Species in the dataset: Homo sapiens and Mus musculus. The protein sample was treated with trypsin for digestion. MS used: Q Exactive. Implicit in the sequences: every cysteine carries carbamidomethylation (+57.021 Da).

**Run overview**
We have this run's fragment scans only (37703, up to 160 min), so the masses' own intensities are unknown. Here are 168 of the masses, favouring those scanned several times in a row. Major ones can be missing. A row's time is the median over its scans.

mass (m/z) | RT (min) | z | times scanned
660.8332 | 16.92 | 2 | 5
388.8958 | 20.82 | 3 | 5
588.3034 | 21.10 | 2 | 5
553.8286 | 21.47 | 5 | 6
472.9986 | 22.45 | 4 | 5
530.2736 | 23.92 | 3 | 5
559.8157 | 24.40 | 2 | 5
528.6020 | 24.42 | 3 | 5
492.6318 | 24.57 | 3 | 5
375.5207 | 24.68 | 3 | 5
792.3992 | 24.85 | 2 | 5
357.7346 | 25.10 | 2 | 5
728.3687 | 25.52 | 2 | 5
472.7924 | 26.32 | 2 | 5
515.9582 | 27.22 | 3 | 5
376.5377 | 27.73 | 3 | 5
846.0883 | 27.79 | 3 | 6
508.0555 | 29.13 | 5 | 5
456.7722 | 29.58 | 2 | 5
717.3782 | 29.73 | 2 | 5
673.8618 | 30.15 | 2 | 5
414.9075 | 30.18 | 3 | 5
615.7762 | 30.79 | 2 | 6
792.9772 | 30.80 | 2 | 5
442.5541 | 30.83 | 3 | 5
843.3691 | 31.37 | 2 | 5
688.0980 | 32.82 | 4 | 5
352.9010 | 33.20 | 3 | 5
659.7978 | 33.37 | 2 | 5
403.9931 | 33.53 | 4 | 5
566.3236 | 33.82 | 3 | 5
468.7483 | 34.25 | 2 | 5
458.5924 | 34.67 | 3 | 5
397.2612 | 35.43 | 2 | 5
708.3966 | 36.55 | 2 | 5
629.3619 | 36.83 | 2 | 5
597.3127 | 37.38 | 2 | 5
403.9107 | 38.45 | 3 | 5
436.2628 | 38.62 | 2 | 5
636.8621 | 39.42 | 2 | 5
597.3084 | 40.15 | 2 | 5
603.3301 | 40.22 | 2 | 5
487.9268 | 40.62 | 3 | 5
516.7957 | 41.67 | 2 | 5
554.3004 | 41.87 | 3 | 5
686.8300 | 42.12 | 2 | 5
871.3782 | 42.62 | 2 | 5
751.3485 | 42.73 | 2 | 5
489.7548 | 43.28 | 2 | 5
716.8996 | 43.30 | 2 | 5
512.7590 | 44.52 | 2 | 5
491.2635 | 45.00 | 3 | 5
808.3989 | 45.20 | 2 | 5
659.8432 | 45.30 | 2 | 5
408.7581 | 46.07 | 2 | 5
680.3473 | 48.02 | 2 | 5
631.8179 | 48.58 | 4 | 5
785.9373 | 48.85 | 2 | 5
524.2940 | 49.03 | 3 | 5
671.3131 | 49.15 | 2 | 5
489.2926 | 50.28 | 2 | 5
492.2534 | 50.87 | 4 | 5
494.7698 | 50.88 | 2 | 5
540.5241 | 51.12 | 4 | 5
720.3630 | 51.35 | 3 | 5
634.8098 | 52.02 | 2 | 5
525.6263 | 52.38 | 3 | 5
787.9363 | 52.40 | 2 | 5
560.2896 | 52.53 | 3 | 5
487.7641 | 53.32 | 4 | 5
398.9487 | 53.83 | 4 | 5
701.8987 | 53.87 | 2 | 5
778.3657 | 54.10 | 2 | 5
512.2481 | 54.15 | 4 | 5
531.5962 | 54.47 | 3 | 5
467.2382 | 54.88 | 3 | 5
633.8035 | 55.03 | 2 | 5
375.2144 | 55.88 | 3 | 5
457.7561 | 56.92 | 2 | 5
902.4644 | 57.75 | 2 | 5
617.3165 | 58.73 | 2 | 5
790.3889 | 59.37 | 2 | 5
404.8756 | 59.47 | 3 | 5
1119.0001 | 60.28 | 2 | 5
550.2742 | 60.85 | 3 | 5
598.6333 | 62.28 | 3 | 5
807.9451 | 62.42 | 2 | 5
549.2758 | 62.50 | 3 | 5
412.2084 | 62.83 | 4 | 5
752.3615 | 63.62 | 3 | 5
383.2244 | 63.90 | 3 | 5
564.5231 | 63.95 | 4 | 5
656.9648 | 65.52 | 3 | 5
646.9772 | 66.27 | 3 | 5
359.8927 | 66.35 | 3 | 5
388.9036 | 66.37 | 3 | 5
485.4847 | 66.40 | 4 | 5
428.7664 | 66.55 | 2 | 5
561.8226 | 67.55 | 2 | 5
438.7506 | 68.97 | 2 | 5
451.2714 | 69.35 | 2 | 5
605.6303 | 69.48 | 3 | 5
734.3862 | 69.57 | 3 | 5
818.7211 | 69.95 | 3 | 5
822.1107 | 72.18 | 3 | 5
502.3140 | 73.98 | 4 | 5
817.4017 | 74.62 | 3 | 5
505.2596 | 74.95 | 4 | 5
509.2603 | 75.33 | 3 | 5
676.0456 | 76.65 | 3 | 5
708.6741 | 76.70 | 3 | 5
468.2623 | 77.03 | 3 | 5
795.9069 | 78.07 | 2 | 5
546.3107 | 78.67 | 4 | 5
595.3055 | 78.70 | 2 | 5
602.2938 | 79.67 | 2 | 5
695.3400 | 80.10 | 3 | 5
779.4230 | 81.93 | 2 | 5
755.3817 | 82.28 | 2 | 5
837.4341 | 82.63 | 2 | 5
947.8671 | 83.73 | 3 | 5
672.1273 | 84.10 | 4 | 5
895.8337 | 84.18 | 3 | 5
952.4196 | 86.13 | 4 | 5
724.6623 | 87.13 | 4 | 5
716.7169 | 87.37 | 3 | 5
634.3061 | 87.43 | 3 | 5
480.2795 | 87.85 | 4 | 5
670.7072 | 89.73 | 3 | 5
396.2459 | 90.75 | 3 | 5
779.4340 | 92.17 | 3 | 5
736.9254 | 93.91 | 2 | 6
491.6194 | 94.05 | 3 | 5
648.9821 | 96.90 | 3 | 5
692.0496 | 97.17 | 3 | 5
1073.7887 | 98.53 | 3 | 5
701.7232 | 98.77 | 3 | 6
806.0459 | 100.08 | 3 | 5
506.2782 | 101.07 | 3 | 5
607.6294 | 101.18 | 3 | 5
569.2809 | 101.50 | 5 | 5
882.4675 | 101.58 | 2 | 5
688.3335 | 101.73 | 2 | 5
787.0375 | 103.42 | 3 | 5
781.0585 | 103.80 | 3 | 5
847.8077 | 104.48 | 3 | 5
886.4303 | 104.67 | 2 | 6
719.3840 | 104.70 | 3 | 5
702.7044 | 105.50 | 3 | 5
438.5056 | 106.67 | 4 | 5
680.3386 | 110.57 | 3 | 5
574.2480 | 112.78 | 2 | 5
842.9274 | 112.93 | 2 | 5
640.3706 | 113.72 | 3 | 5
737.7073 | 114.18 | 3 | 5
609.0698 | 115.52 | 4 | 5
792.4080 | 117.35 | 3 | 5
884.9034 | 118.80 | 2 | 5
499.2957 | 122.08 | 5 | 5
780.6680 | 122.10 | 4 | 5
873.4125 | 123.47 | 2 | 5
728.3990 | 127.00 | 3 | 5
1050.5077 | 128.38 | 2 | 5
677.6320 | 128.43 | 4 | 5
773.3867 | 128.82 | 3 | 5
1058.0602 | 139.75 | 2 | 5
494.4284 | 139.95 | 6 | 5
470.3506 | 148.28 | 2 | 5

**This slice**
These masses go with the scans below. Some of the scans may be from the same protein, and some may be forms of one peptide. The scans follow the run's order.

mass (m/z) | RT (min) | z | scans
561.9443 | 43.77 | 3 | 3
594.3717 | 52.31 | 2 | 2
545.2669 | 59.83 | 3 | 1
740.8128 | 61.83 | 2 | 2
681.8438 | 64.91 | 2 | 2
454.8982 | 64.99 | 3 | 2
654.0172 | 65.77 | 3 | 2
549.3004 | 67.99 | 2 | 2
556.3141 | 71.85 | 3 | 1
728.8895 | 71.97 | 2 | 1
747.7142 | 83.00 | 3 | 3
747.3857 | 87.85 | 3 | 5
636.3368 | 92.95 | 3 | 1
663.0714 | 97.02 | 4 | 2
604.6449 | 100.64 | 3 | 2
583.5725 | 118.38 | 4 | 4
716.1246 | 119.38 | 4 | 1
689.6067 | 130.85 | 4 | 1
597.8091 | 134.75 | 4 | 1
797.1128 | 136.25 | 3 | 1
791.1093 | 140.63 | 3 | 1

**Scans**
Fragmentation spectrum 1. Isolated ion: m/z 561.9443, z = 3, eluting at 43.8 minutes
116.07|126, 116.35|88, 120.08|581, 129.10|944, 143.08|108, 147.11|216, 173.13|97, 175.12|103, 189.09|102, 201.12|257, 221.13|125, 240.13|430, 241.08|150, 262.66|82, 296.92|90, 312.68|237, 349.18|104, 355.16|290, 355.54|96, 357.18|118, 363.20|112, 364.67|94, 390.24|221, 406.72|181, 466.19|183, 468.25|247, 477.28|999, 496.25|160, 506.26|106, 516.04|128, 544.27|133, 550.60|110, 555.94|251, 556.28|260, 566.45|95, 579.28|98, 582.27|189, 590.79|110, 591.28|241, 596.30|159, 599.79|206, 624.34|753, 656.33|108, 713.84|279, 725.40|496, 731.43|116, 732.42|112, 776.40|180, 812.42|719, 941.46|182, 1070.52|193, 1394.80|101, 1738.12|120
Fragment assignments: y1 +K at 147.11 | y3 +SR at 390.24 | y4 +S at 477.28 | y5 +F at 624.34 | y5(2+) at 312.68 | y6 +T at 725.40 | y6(2+) at 363.20 | y7 +S at 812.42 | y7(2+) at 406.72 | y8 +E at 941.46 | y9 +E at 1070.52 | y10(2+) +Q at 599.79 | y11(2+) +I at 656.33 | y12(2+) +D at 713.84 | y1-18 at 129.10 | y10-17(2+) at 591.28 | b2-18 at 240.13 | b3-18 at 355.16 | b4-18 at 468.25 | b5-18 at 596.30 | p-18(3+) at 555.94 | int. ST at 189.09 | int. DIQ at 357.18 | imm(F) at 120.08
Rank 1: EKDIQEESTFSSRK
Assignment confidence: 99%

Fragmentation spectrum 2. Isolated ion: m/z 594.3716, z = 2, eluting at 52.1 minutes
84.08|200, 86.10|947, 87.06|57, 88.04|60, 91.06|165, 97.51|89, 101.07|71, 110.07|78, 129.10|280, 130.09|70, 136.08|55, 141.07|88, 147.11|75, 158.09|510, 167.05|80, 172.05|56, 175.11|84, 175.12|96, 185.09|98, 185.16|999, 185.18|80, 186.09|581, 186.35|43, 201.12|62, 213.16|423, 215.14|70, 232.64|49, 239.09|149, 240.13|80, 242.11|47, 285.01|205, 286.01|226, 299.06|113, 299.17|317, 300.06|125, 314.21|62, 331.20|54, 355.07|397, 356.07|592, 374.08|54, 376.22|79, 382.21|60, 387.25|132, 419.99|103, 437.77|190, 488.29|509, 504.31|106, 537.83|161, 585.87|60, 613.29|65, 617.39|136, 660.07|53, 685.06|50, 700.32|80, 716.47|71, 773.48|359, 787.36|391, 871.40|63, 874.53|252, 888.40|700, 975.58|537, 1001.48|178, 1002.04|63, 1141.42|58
Fragment assignments: y1 +K at 147.11 | y3 +QT at 376.22 | y4 +K at 504.31 | y5 +L at 617.39 | y6 +V at 716.47 | y7 +G at 773.48 | y7(2+) at 387.25 | y8 +T at 874.53 | y8(2+) at 437.77 | y9 +T at 975.58 | y9(2+) at 488.29 | y10(2+) +V at 537.83 | b2 +LV at 213.16 | b3 +T at 314.21 | y1-18 at 129.10 | y1-17 at 130.09 | a2 at 185.16 | int. VT at 201.12 | imm(K-17) at 84.08 | imm(L/I) at 86.10 | imm(Q) at 101.07
Rank 1: LVTTGVLKQTK
Assignment confidence: 99%

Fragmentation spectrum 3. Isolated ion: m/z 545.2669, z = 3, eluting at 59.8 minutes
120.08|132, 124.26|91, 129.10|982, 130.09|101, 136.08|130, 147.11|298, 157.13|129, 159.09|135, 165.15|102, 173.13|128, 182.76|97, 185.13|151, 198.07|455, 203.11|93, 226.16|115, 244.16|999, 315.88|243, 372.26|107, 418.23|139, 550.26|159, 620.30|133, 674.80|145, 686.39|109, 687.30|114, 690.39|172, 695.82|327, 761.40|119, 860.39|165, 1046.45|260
Fragment assignments: y1 +K at 147.11 | y2 +P at 244.16 | b4 at 550.26 | b6 +YF at 860.39 | b8 +GE at 1046.45 | b11(2+) +KTD at 695.82 | y1-18 at 129.10 | y1-17 at 130.09 | y2-18 at 226.16 | b11-17(2+) at 687.30 | imm(F) at 120.08 | imm(Y) at 136.08
Rank 1: TYREYFGEKTDPK
Assignment confidence: 90%

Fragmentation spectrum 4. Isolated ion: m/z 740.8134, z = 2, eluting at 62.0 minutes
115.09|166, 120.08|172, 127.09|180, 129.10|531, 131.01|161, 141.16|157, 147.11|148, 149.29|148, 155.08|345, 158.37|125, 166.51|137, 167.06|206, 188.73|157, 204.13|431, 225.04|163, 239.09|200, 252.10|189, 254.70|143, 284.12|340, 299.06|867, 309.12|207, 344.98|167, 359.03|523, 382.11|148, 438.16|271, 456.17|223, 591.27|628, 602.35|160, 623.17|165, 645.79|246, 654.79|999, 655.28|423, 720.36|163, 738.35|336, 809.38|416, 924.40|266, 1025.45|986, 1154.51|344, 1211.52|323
Fragment assignments: y1 +K at 147.11 | y2 +G at 204.13 | y6 at 591.27 | y7 +F at 738.35 | y8 +A at 809.38 | y9 +D at 924.40 | y10 +T at 1025.45 | y11 +E at 1154.51 | y12 +G at 1211.52 | y13(2+) +P at 654.79 | b5 at 456.17 | y1-18 at 129.10 | y13-18(2+) at 645.79 | b3-18 at 252.10 | b4-18 at 309.12 | b5-18 at 438.16 | int. GP-28 at 127.09 | int. GP at 155.08 | int. PGE at 284.12 | imm(F) at 120.08
Rank 1: DGPGETDAFGNSEGK
Assignment confidence: 99%

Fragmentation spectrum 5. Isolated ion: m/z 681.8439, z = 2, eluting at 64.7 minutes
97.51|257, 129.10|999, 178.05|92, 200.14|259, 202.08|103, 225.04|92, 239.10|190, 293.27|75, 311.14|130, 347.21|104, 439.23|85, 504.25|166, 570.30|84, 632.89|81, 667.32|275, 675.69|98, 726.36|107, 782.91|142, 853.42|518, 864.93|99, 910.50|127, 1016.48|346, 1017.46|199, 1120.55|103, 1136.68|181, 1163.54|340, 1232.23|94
Fragment assignments: y5 at 504.25 | y6 +Y at 667.32 | y8 +SV at 853.42 | y9 +Y at 1016.48 | y10 +F at 1163.54 | b2 +AK at 200.14 | b3 +F at 347.21 | int. GSG at 202.08 | int. KFY at 439.23
Rank 1: AKFYSVYGSGQR
Assignment confidence: 90%

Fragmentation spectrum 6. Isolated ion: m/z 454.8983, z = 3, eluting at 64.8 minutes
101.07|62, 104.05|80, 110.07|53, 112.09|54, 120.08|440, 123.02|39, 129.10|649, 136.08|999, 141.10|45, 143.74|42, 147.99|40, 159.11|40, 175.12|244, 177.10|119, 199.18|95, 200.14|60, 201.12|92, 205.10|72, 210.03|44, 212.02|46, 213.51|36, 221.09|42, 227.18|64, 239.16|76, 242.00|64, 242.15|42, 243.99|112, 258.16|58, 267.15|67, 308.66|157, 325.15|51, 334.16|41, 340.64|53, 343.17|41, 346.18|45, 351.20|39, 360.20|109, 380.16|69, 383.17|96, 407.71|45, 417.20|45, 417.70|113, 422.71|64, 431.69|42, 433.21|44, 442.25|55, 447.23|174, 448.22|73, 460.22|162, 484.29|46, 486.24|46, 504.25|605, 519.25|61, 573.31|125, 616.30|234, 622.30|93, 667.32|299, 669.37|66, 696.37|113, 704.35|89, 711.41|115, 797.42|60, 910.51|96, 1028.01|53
Same neutral mass as scan 5, in a different charge state and at about the same time. Recurring here: that scan's b2, y5 and y6.
Fragment assignments: y1 +R at 175.12 | y3 +GQ at 360.20 | y4 +S at 447.23 | y5 +G at 504.25 | y6 +Y at 667.32 | y6(2+) at 334.16 | b2 +AK at 200.14 | b6 at 696.37 | y3-17 at 343.17 | y5-18 at 486.24 | y6-18(2+) at 325.15 | int. YG at 221.09 | imm(Q) at 101.07 | imm(R-17) at 112.09 | imm(F) at 120.08 | imm(Y) at 136.08
Rank 1: AKFYSVYGSGQR
Assignment confidence: 99%

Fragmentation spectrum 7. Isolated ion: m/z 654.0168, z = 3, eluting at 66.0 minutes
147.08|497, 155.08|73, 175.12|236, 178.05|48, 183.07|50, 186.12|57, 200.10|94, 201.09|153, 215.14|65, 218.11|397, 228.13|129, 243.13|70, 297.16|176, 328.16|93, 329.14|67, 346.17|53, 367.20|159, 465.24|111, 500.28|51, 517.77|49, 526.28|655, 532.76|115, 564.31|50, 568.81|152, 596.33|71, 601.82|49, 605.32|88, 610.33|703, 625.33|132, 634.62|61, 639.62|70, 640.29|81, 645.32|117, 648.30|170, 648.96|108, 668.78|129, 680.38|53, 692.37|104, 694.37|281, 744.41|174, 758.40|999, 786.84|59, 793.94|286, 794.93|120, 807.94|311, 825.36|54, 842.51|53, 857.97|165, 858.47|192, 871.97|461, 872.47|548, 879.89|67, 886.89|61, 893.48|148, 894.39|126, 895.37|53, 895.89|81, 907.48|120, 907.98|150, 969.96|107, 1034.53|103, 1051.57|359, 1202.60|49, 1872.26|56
Fragment assignments: y1 +Q at 147.08 | y2 +A at 218.11 | y3 +Q at 346.17 | b9 at 1051.57 | b9(2+) at 526.28 | b11(2+) +PA at 610.33 | b13(2+) +PA at 694.37 | b14(2+) +Q at 758.40 | b15(2+) +V at 807.94 | b16(2+) +Q at 871.97 | b17(2+) +A at 907.48 | y2-18 at 200.10 | y2-17 at 201.09 | y3-18 at 328.16 | y3-17 at 329.14 | b9-17 at 1034.53 | b9-17(2+) at 517.77 | b11-17(2+) at 601.82 | int. VQ at 228.13 | int. PAQ at 297.16 | int. PAPAQ at 465.24 | b16(2+) 13C at 872.47 | b17(2+) 13C at 907.98
Rank 1: GLRPREVQDPAPAQVQAQ
Assignment confidence: 90%

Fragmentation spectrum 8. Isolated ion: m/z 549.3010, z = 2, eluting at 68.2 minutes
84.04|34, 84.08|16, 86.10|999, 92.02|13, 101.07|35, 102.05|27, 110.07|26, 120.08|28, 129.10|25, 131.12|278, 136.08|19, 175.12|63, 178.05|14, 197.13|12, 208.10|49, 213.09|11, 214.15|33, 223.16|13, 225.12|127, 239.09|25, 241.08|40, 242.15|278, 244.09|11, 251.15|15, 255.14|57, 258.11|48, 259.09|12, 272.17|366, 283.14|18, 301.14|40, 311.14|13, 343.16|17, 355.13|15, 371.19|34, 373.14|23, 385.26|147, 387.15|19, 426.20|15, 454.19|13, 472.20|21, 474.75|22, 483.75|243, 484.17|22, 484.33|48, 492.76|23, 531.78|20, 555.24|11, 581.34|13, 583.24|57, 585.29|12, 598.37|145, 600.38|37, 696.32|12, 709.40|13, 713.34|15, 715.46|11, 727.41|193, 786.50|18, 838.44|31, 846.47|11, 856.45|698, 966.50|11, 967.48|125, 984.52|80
Fragment assignments: y1 +R at 175.12 | y2 +P at 272.17 | y3 +I at 385.26 | y4 +V at 484.33 | y5 +N at 598.37 | y6 +E at 727.41 | y7 +E at 856.45 | y8 +Q at 984.52 | y8(2+) at 492.76 | b2 +IQ at 242.15 | b3 +E at 371.19 | b6 +ENV at 713.34 | y2-17 at 255.14 | y5-17 at 581.34 | y6-18 at 709.40 | y7-18 at 838.44 | y8-18 at 966.50 | y8-17 at 967.48 | y8-18(2+) at 483.75 | b2-17 at 225.12 | b6-17 at 696.32 | a2 at 214.15 | int. EE-18 at 241.08 | int. EN at 244.09 | int. QE at 258.11 | int. EE at 259.09 | int. ENV at 343.16 | int. EEN-18 at 355.13 | int. EEN at 373.14 | int. QEE at 387.15 | int. EENV at 472.20 | imm(E-18) at 84.04 | imm(L/I) at 86.10 | imm(Q) at 101.07 | imm(E) at 102.05
Rank 1: IQEENVIPR
Assignment confidence: 99%

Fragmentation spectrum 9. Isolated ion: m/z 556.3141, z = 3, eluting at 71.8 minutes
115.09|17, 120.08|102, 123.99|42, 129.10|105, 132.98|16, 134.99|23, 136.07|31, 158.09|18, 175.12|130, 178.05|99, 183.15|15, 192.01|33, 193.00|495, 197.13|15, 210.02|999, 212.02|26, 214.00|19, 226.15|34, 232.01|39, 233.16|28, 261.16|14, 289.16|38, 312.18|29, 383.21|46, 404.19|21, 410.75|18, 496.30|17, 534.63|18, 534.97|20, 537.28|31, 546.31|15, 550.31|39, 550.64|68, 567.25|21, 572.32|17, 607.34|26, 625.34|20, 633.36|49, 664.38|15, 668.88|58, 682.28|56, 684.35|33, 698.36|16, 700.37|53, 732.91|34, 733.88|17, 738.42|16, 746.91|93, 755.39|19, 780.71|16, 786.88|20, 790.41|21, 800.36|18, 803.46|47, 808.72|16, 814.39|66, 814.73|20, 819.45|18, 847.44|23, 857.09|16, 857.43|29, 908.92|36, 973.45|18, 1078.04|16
Fragment assignments: y1 +R at 175.12 | y2 +H at 312.18 | y7(2+) at 410.75 | y11(2+) at 633.36 | y12(2+) +A at 668.88 | b6 at 572.32 | b7 +Q at 700.37 | b8 +F at 847.44 | b14(2+) at 746.91 | y1-17 at 158.09 | y5-17 at 607.34 | y7-17 at 803.46 | y13-17(2+) at 738.42 | p-18(3+) at 550.31 | p-17(3+) at 550.64 | imm(F) at 120.08
Rank 1: SSRAGLQFPVGRVHR
Assignment confidence: 99%

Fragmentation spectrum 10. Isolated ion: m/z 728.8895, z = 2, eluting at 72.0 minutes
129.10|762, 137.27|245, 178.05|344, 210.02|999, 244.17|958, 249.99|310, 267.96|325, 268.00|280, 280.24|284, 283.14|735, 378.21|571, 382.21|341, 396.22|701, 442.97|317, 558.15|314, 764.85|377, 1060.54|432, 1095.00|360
Fragment assignments: y2 +PK at 244.17 | y1-18 at 129.10
Rank 1: KAN[Deamidated]TKAPTDIDGPK
Assignment confidence: 25%
Competing matches: KANTKAPTDIDGPK selected as M+1, probability 10%
The 1 Da shift has two readings: isotope or deamidation.

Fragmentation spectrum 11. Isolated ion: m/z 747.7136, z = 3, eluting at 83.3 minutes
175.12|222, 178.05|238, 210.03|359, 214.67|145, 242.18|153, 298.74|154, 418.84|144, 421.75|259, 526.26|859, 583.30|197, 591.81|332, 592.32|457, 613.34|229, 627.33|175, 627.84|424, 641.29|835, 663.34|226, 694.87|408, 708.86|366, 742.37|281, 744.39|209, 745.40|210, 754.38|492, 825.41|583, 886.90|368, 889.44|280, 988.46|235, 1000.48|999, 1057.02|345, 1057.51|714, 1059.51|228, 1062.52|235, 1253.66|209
Fragment assignments: y1 +R at 175.12 | y4 +SYT at 526.26 | y5 +N[Deamidated] at 641.29 | y6 +I at 754.38 | y7 +A at 825.41 | y8 +Y at 988.46 | y9 +A at 1059.51 | y15(2+) at 886.90 | y17(2+) +NI at 1000.48 | y18(2+) +L at 1057.02 | b2 +KL at 242.18 | b10(2+) at 591.81 | b11 +A at 1253.66 | b11(2+) at 627.33 | b12(2+) +Y at 708.86 | b13(2+) +A at 744.39 | b10-17(2+) at 583.30 | b10(2+) 13C at 592.32
Rank 1: KLNIARNEQDAYAIN[Deamidated]SYTR
Assignment confidence: 99%

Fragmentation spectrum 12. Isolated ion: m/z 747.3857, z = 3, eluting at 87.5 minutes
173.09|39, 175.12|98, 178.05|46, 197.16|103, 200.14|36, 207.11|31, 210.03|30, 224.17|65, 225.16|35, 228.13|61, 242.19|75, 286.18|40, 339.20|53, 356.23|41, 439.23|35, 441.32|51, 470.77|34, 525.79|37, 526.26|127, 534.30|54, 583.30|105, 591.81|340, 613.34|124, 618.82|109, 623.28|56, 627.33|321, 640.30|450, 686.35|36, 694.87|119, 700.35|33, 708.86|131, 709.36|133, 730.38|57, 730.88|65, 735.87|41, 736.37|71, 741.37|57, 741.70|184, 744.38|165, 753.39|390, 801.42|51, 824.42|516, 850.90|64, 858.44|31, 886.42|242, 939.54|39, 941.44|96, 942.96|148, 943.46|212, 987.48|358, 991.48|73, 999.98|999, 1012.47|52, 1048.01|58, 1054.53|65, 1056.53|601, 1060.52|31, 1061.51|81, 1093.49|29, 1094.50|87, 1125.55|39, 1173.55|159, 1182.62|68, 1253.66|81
Relative to scan 11, this peptide measures about 0.98 Da lighter. The peaks in common include scan 11's b2, b10(2+), b11, b11(2+), b12(2+), b13(2+), y1 and y4. Moved by the same mass, divided by the ion's charge: scan 11's y5 to 640.30, y6 to 753.39, y7 to 824.42, y8 to 987.48, y15(2+) to 886.42.
Fragment assignments: y1 +R at 175.12 | y3 +YT at 439.23 | y4 +S at 526.26 | y5 +N at 640.30 | y6 +I at 753.39 | y7 +A at 824.42 | y8 +Y at 987.48 | y10 +DA at 1173.55 | y14(2+) at 850.90 | y15(2+) +A at 886.42 | y16(2+) +I at 942.96 | y17(2+) +N at 999.98 | y18(2+) +L at 1056.53 | b2 +KL at 242.19 | b3 +N at 356.23 | b8 at 939.54 | b9(2+) +Q at 534.30 | b10 +D at 1182.62 | b10(2+) at 591.81 | b11 +A at 1253.66 | b11(2+) at 627.33 | b12(2+) +Y at 708.86 | b13(2+) +A at 744.38 | y5-17 at 623.28 | y6-17 at 736.37 | y17-17(2+) at 991.48 | y18-17(2+) at 1048.01 | b2-18 at 224.17 | b2-17 at 225.16 | b3-17 at 339.20 | b9-17(2+) at 525.79 | b10-17(2+) at 583.30 | b11-17(2+) at 618.82 | b12-17(2+) at 700.35 | b13-17(2+) at 735.87 | p-18(3+) at 741.37 | p-17(3+) at 741.70 | int. LN-28 at 200.14 | int. LN at 228.13 | b12(2+) 13C at 709.36 | y16(2+) 13C at 943.46
Rank 1: KLNIARNEQDAYAINSYTR
Assignment confidence: 99%

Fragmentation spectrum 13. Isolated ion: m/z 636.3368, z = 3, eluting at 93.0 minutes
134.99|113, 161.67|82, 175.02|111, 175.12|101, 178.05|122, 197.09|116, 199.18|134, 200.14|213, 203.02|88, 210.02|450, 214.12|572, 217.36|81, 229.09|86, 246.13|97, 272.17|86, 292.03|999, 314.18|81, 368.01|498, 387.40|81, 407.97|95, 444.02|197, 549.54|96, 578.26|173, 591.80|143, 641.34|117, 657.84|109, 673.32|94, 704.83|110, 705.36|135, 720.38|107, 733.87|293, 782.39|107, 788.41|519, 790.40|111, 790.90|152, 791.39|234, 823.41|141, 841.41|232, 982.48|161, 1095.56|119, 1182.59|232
Fragment assignments: y1 +R at 175.12 | y6 at 578.26 | y8 +PI at 788.41 | y10 +GH at 982.48 | y11 +L at 1095.56 | y12 +S at 1182.59 | y12(2+) at 591.80 | y13(2+) +V at 641.34 | y15(2+) +GA at 705.36 | y16(2+) +G at 733.87 | y17(2+) +N at 790.90 | b2 +VN at 214.12 | y17-17(2+) at 782.39 | b2-17 at 197.09 | y17(2+) 13C at 791.39
Rank 1: VNINGGAVSLGHPIGMSGAR
Assignment confidence: 99%

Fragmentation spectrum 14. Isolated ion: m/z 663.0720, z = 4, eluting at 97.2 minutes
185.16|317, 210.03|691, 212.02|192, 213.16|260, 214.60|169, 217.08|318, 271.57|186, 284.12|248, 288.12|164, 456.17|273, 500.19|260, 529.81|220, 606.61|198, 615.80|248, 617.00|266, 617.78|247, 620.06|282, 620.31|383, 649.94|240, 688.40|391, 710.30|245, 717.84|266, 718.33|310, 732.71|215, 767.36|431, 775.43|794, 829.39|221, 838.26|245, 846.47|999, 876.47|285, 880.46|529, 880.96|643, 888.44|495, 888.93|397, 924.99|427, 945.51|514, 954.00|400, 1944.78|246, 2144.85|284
Fragment assignments: y6 at 688.40 | y7 +S at 775.43 | y8 +A at 846.47 | y10(2+) +LV at 529.81 | y17(2+) at 880.46 | y18(2+) +F at 954.00 | y24(4+) at 620.06 | b5 at 456.17 | int. PGE at 284.12 | int. GET at 288.12 | y24(4+) 13C at 620.31 | y17(2+) 13C at 880.96
Rank 1: DGPGETDAFGNSEGKELVASGENKIK
Assignment confidence: 90%

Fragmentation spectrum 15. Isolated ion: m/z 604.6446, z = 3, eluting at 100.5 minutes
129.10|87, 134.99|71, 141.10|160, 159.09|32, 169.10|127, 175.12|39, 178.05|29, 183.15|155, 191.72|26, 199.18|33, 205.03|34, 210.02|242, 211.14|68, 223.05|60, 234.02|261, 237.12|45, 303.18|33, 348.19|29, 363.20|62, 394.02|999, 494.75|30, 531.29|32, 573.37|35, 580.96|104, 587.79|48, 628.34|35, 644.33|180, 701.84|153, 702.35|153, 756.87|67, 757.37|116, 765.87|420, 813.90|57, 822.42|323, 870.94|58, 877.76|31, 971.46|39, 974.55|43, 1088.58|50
Fragment assignments: y1 +R at 175.12 | y7(2+) at 494.75 | y8(2+) +W at 587.79 | y9(2+) +I at 644.33 | y10(2+) +D at 701.84 | y11(2+) +Q at 765.87 | y12(2+) +I at 822.42 | y13(2+) +P at 870.94 | y13(3+) at 580.96 | b2 +AP at 169.10 | y7-17 at 971.46 | y11-18(2+) at 756.87 | y11-17(2+) at 757.37 | y12-17(2+) at 813.90 | a2 at 141.10 | int. PI-28 at 183.15 | int. PI at 211.14 | imm(W) at 159.09
Rank 1: APIQDIWYHEDRIR
Assignment confidence: 99%

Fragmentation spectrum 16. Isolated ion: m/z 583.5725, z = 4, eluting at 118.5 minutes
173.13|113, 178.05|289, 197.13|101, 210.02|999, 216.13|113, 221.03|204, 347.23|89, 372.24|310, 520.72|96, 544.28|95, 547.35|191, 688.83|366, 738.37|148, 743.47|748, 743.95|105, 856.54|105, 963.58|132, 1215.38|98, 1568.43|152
Fragment assignments: y3 +TVK at 347.23 | y5 +TV at 547.35 | y7 +PV at 743.47 | y7(2+) at 372.24 | y8 +I at 856.54 | b2 +SK at 216.13 | b5 +AAW at 544.28 | b13(2+) at 688.83 | b14(2+) +V at 738.37 | int. PV at 197.13
Rank 1: SKAAWEAGKFGNEVIPVTVTVK
Assignment confidence: 90%

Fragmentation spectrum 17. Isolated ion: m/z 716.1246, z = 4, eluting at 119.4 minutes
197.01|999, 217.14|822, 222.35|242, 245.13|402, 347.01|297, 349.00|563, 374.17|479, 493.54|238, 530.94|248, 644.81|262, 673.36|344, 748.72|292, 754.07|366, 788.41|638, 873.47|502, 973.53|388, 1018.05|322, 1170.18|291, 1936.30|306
Fragment assignments: y8 at 788.41 | y21(2+) at 1018.05 | y23(3+) +PQ at 754.07 | b2 +ML at 245.13 | b3 +E at 374.17 | a2 at 217.14
Rank 1: MLEIDPQKVNINGGAVSLGHPIGMSGAR
Assignment confidence: 60%

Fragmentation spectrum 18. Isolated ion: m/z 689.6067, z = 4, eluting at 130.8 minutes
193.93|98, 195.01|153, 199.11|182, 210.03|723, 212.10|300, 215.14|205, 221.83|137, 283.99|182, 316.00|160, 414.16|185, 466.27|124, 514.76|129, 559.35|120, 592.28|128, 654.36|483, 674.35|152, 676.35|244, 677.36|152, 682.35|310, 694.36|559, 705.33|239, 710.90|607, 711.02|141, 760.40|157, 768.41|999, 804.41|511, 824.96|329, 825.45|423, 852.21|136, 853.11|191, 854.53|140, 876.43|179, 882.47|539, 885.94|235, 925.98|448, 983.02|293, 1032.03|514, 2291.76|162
Fragment assignments: y10(2+) at 654.36 | y11(2+) +L at 710.90 | y12(2+) +D at 768.41 | y13(2+) +I at 824.96 | y14(2+) +D at 882.47 | y15(2+) +S at 925.98 | y22(3+) at 853.11 | b2 +TP at 199.11 | b5 +PLG at 466.27 | b7 +PM at 694.36 | b7-18 at 676.35 | int. PN at 212.10 | int. PNSD at 414.16 | y13(2+) 13C at 825.45
Rank 1: TPPLGPMPNSDIDLSNLERLEKYR
Assignment confidence: 90%

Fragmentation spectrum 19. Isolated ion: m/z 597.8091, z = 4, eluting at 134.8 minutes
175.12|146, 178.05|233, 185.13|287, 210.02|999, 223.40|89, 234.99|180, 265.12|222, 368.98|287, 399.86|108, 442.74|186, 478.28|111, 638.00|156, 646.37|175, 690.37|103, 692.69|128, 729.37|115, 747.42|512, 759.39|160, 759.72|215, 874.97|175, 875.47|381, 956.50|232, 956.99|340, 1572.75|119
Fragment assignments: y1 +R at 175.12 | y7 at 747.42 | y8(2+) +H at 442.74 | y15(2+) at 874.97 | y16(2+) +Y at 956.50 | y16(3+) at 638.00 | b2 +LA at 185.13 | y16(2+) 13C at 956.99
Rank 1: LAEYYGLYRDLFHGATFVPR
Assignment confidence: 90%

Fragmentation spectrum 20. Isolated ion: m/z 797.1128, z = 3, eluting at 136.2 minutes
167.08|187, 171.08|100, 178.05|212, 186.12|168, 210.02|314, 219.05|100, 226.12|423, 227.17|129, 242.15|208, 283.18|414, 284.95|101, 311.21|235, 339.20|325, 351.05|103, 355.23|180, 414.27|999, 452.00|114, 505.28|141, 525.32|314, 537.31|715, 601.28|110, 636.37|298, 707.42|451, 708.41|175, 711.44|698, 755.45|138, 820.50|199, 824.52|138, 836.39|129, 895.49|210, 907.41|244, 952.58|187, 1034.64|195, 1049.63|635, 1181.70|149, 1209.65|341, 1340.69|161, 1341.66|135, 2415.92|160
Fragment assignments: y4 at 414.27 | y7 +PSL at 711.44 | y8 +L at 824.52 | y10 +GA at 952.58 | y11 +P at 1049.63 | y11(2+) at 525.32 | b2 +QI at 242.15 | b3 +L at 355.23 | b9 at 895.49 | b13 at 1209.65 | b14 +M at 1340.69 | int. PGA at 226.12 | int. PGK at 283.18 | int. PGAL at 339.20
Rank 1: QILLGPN[Deamidated]TGLSGGMPGALPSLPGKI
Assignment confidence: 80%

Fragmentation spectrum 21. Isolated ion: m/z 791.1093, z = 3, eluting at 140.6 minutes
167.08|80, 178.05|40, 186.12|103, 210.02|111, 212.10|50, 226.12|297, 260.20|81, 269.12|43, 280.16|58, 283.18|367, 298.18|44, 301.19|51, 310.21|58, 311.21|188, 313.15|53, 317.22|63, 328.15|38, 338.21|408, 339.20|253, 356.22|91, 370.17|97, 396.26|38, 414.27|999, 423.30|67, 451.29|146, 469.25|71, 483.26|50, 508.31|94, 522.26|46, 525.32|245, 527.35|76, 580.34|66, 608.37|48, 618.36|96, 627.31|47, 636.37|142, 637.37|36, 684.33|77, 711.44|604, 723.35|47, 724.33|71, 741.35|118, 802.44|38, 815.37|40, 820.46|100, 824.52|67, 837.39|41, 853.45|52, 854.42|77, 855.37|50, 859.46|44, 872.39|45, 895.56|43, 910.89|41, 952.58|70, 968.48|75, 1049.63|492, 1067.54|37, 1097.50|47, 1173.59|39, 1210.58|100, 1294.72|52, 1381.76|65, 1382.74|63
Fragment assignments: y2 +KI at 260.20 | y3 +G at 317.22 | y4 +P at 414.27 | y5 +L at 527.35 | y7 +PS at 711.44 | y7(2+) at 356.22 | y8 +L at 824.52 | y9 +A at 895.56 | y10 +G at 952.58 | y11 +P at 1049.63 | y11(2+) at 525.32 | y14 +GGM at 1294.72 | y15 +S at 1381.76 | b3 +[Gln->pyro-Glu]-QIL at 338.21 | b4 +L at 451.29 | b5 +G at 508.31 | b8 +PNT at 820.46 | y4-18 at 396.26 | b8-18 at 802.44 | b9-18 at 859.46 | a3 at 310.21 | a4 at 423.30 | int. GK at 186.12 | int. PN at 212.10 | int. PGA at 226.12 | int. GPN at 269.12 | int. LPS-18 at 280.16 | int. PGK at 283.18 | int. LPS at 298.18 | int. PNT at 313.15 | int. PGAL at 339.20 | int. GPNT at 370.17 | int. PNTGL at 483.26 | int. PSLPGK at 580.34
Rank 1: [Gln->pyro-Glu]-QILLGPNTGLSGGMPGALPSLPGKI
Assignment confidence: 99%

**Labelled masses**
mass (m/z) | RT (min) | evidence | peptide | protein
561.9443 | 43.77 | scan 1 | EKDIQEESTFSSRK | LRPPRC
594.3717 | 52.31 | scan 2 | LVTTGVLKQTK | H1-0
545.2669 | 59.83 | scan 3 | TYREYFGEKTDPK | MRPL38
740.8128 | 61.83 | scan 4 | DGPGETDAFGNSEGK | GLS
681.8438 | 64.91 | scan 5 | AKFYSVYGSGQR | MRPS23
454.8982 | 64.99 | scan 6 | AKFYSVYGSGQR | MRPS23
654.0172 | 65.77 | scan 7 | GLRPREVQDPAPAQVQAQ | a variant or close relative of MRPL43
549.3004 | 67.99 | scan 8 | IQEENVIPR | LRPPRC
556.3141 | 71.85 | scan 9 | SSRAGLQFPVGRVHR | H2AC4 (or a close relative)
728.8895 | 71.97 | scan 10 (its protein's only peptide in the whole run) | KAN[Deamidated]TKAPTDIDGPK (only a guess) | Tnn, if the peptide is right (rests on one peptide)
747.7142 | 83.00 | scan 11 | KLNIARNEQDAYAIN[Deamidated]SYTR | ACAT1
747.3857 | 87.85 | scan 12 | KLNIARNEQDAYAINSYTR | ACAT1
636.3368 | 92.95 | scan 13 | VNINGGAVSLGHPIGMSGAR | ACAT1
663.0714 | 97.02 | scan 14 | DGPGETDAFGNSEGKELVASGENKIK | GLS
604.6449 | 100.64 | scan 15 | APIQDIWYHEDRIR | MRPS23
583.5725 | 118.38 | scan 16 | SKAAWEAGKFGNEVIPVTVTVK | ACAT1
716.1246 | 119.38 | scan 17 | MLEIDPQKVNINGGAVSLGHPIGMSGAR (uncertain) | ACAT1, if the peptide is right
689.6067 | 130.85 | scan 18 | TPPLGPMPNSDIDLSNLERLEKYR | MRPL38
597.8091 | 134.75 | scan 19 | LAEYYGLYRDLFHGATFVPR | MRPL38
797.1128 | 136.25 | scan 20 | QILLGPN[Deamidated]TGLSGGMPGALPSLPGKI (uncertain) | TOMM22, if the peptide is right
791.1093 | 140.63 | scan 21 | [Gln->pyro-Glu]-QILLGPNTGLSGGMPGALPSLPGKI | TOMM22

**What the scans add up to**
- Scans 1 and 8: 2 peptides of Leucine-rich PPR motif-containing protein, mitochondrial (LRPPRC, P42704). These scans cover residues 65-78 and 981-989 of its 1394 residues.
- Scans 3, 18 and 19: 3 peptides of Large ribosomal subunit protein mL38 (MRPL38, Q96DV4). These scans cover residues 29-52, 73-85 and 151-170 of its 380 residues.
- Scans 4 and 14: 2 peptides of Glutaminase kidney isoform, mitochondrial (GLS, O94925). These scans cover residues 107-132 of its 669 residues.
- Scans 5, 6 and 15: 2 peptides of Small ribosomal subunit protein mS23 (MRPS23, Q9Y3D9). These scans cover residues 58-83 of its 190 residues.
- Scans 11, 12, 13 and 16: 3 peptides of Acetyl-CoA acetyltransferase, mitochondrial (ACAT1, P24752). These scans cover residues 203-243 and 374-393 of its 427 residues. Scan 17 may belong here too.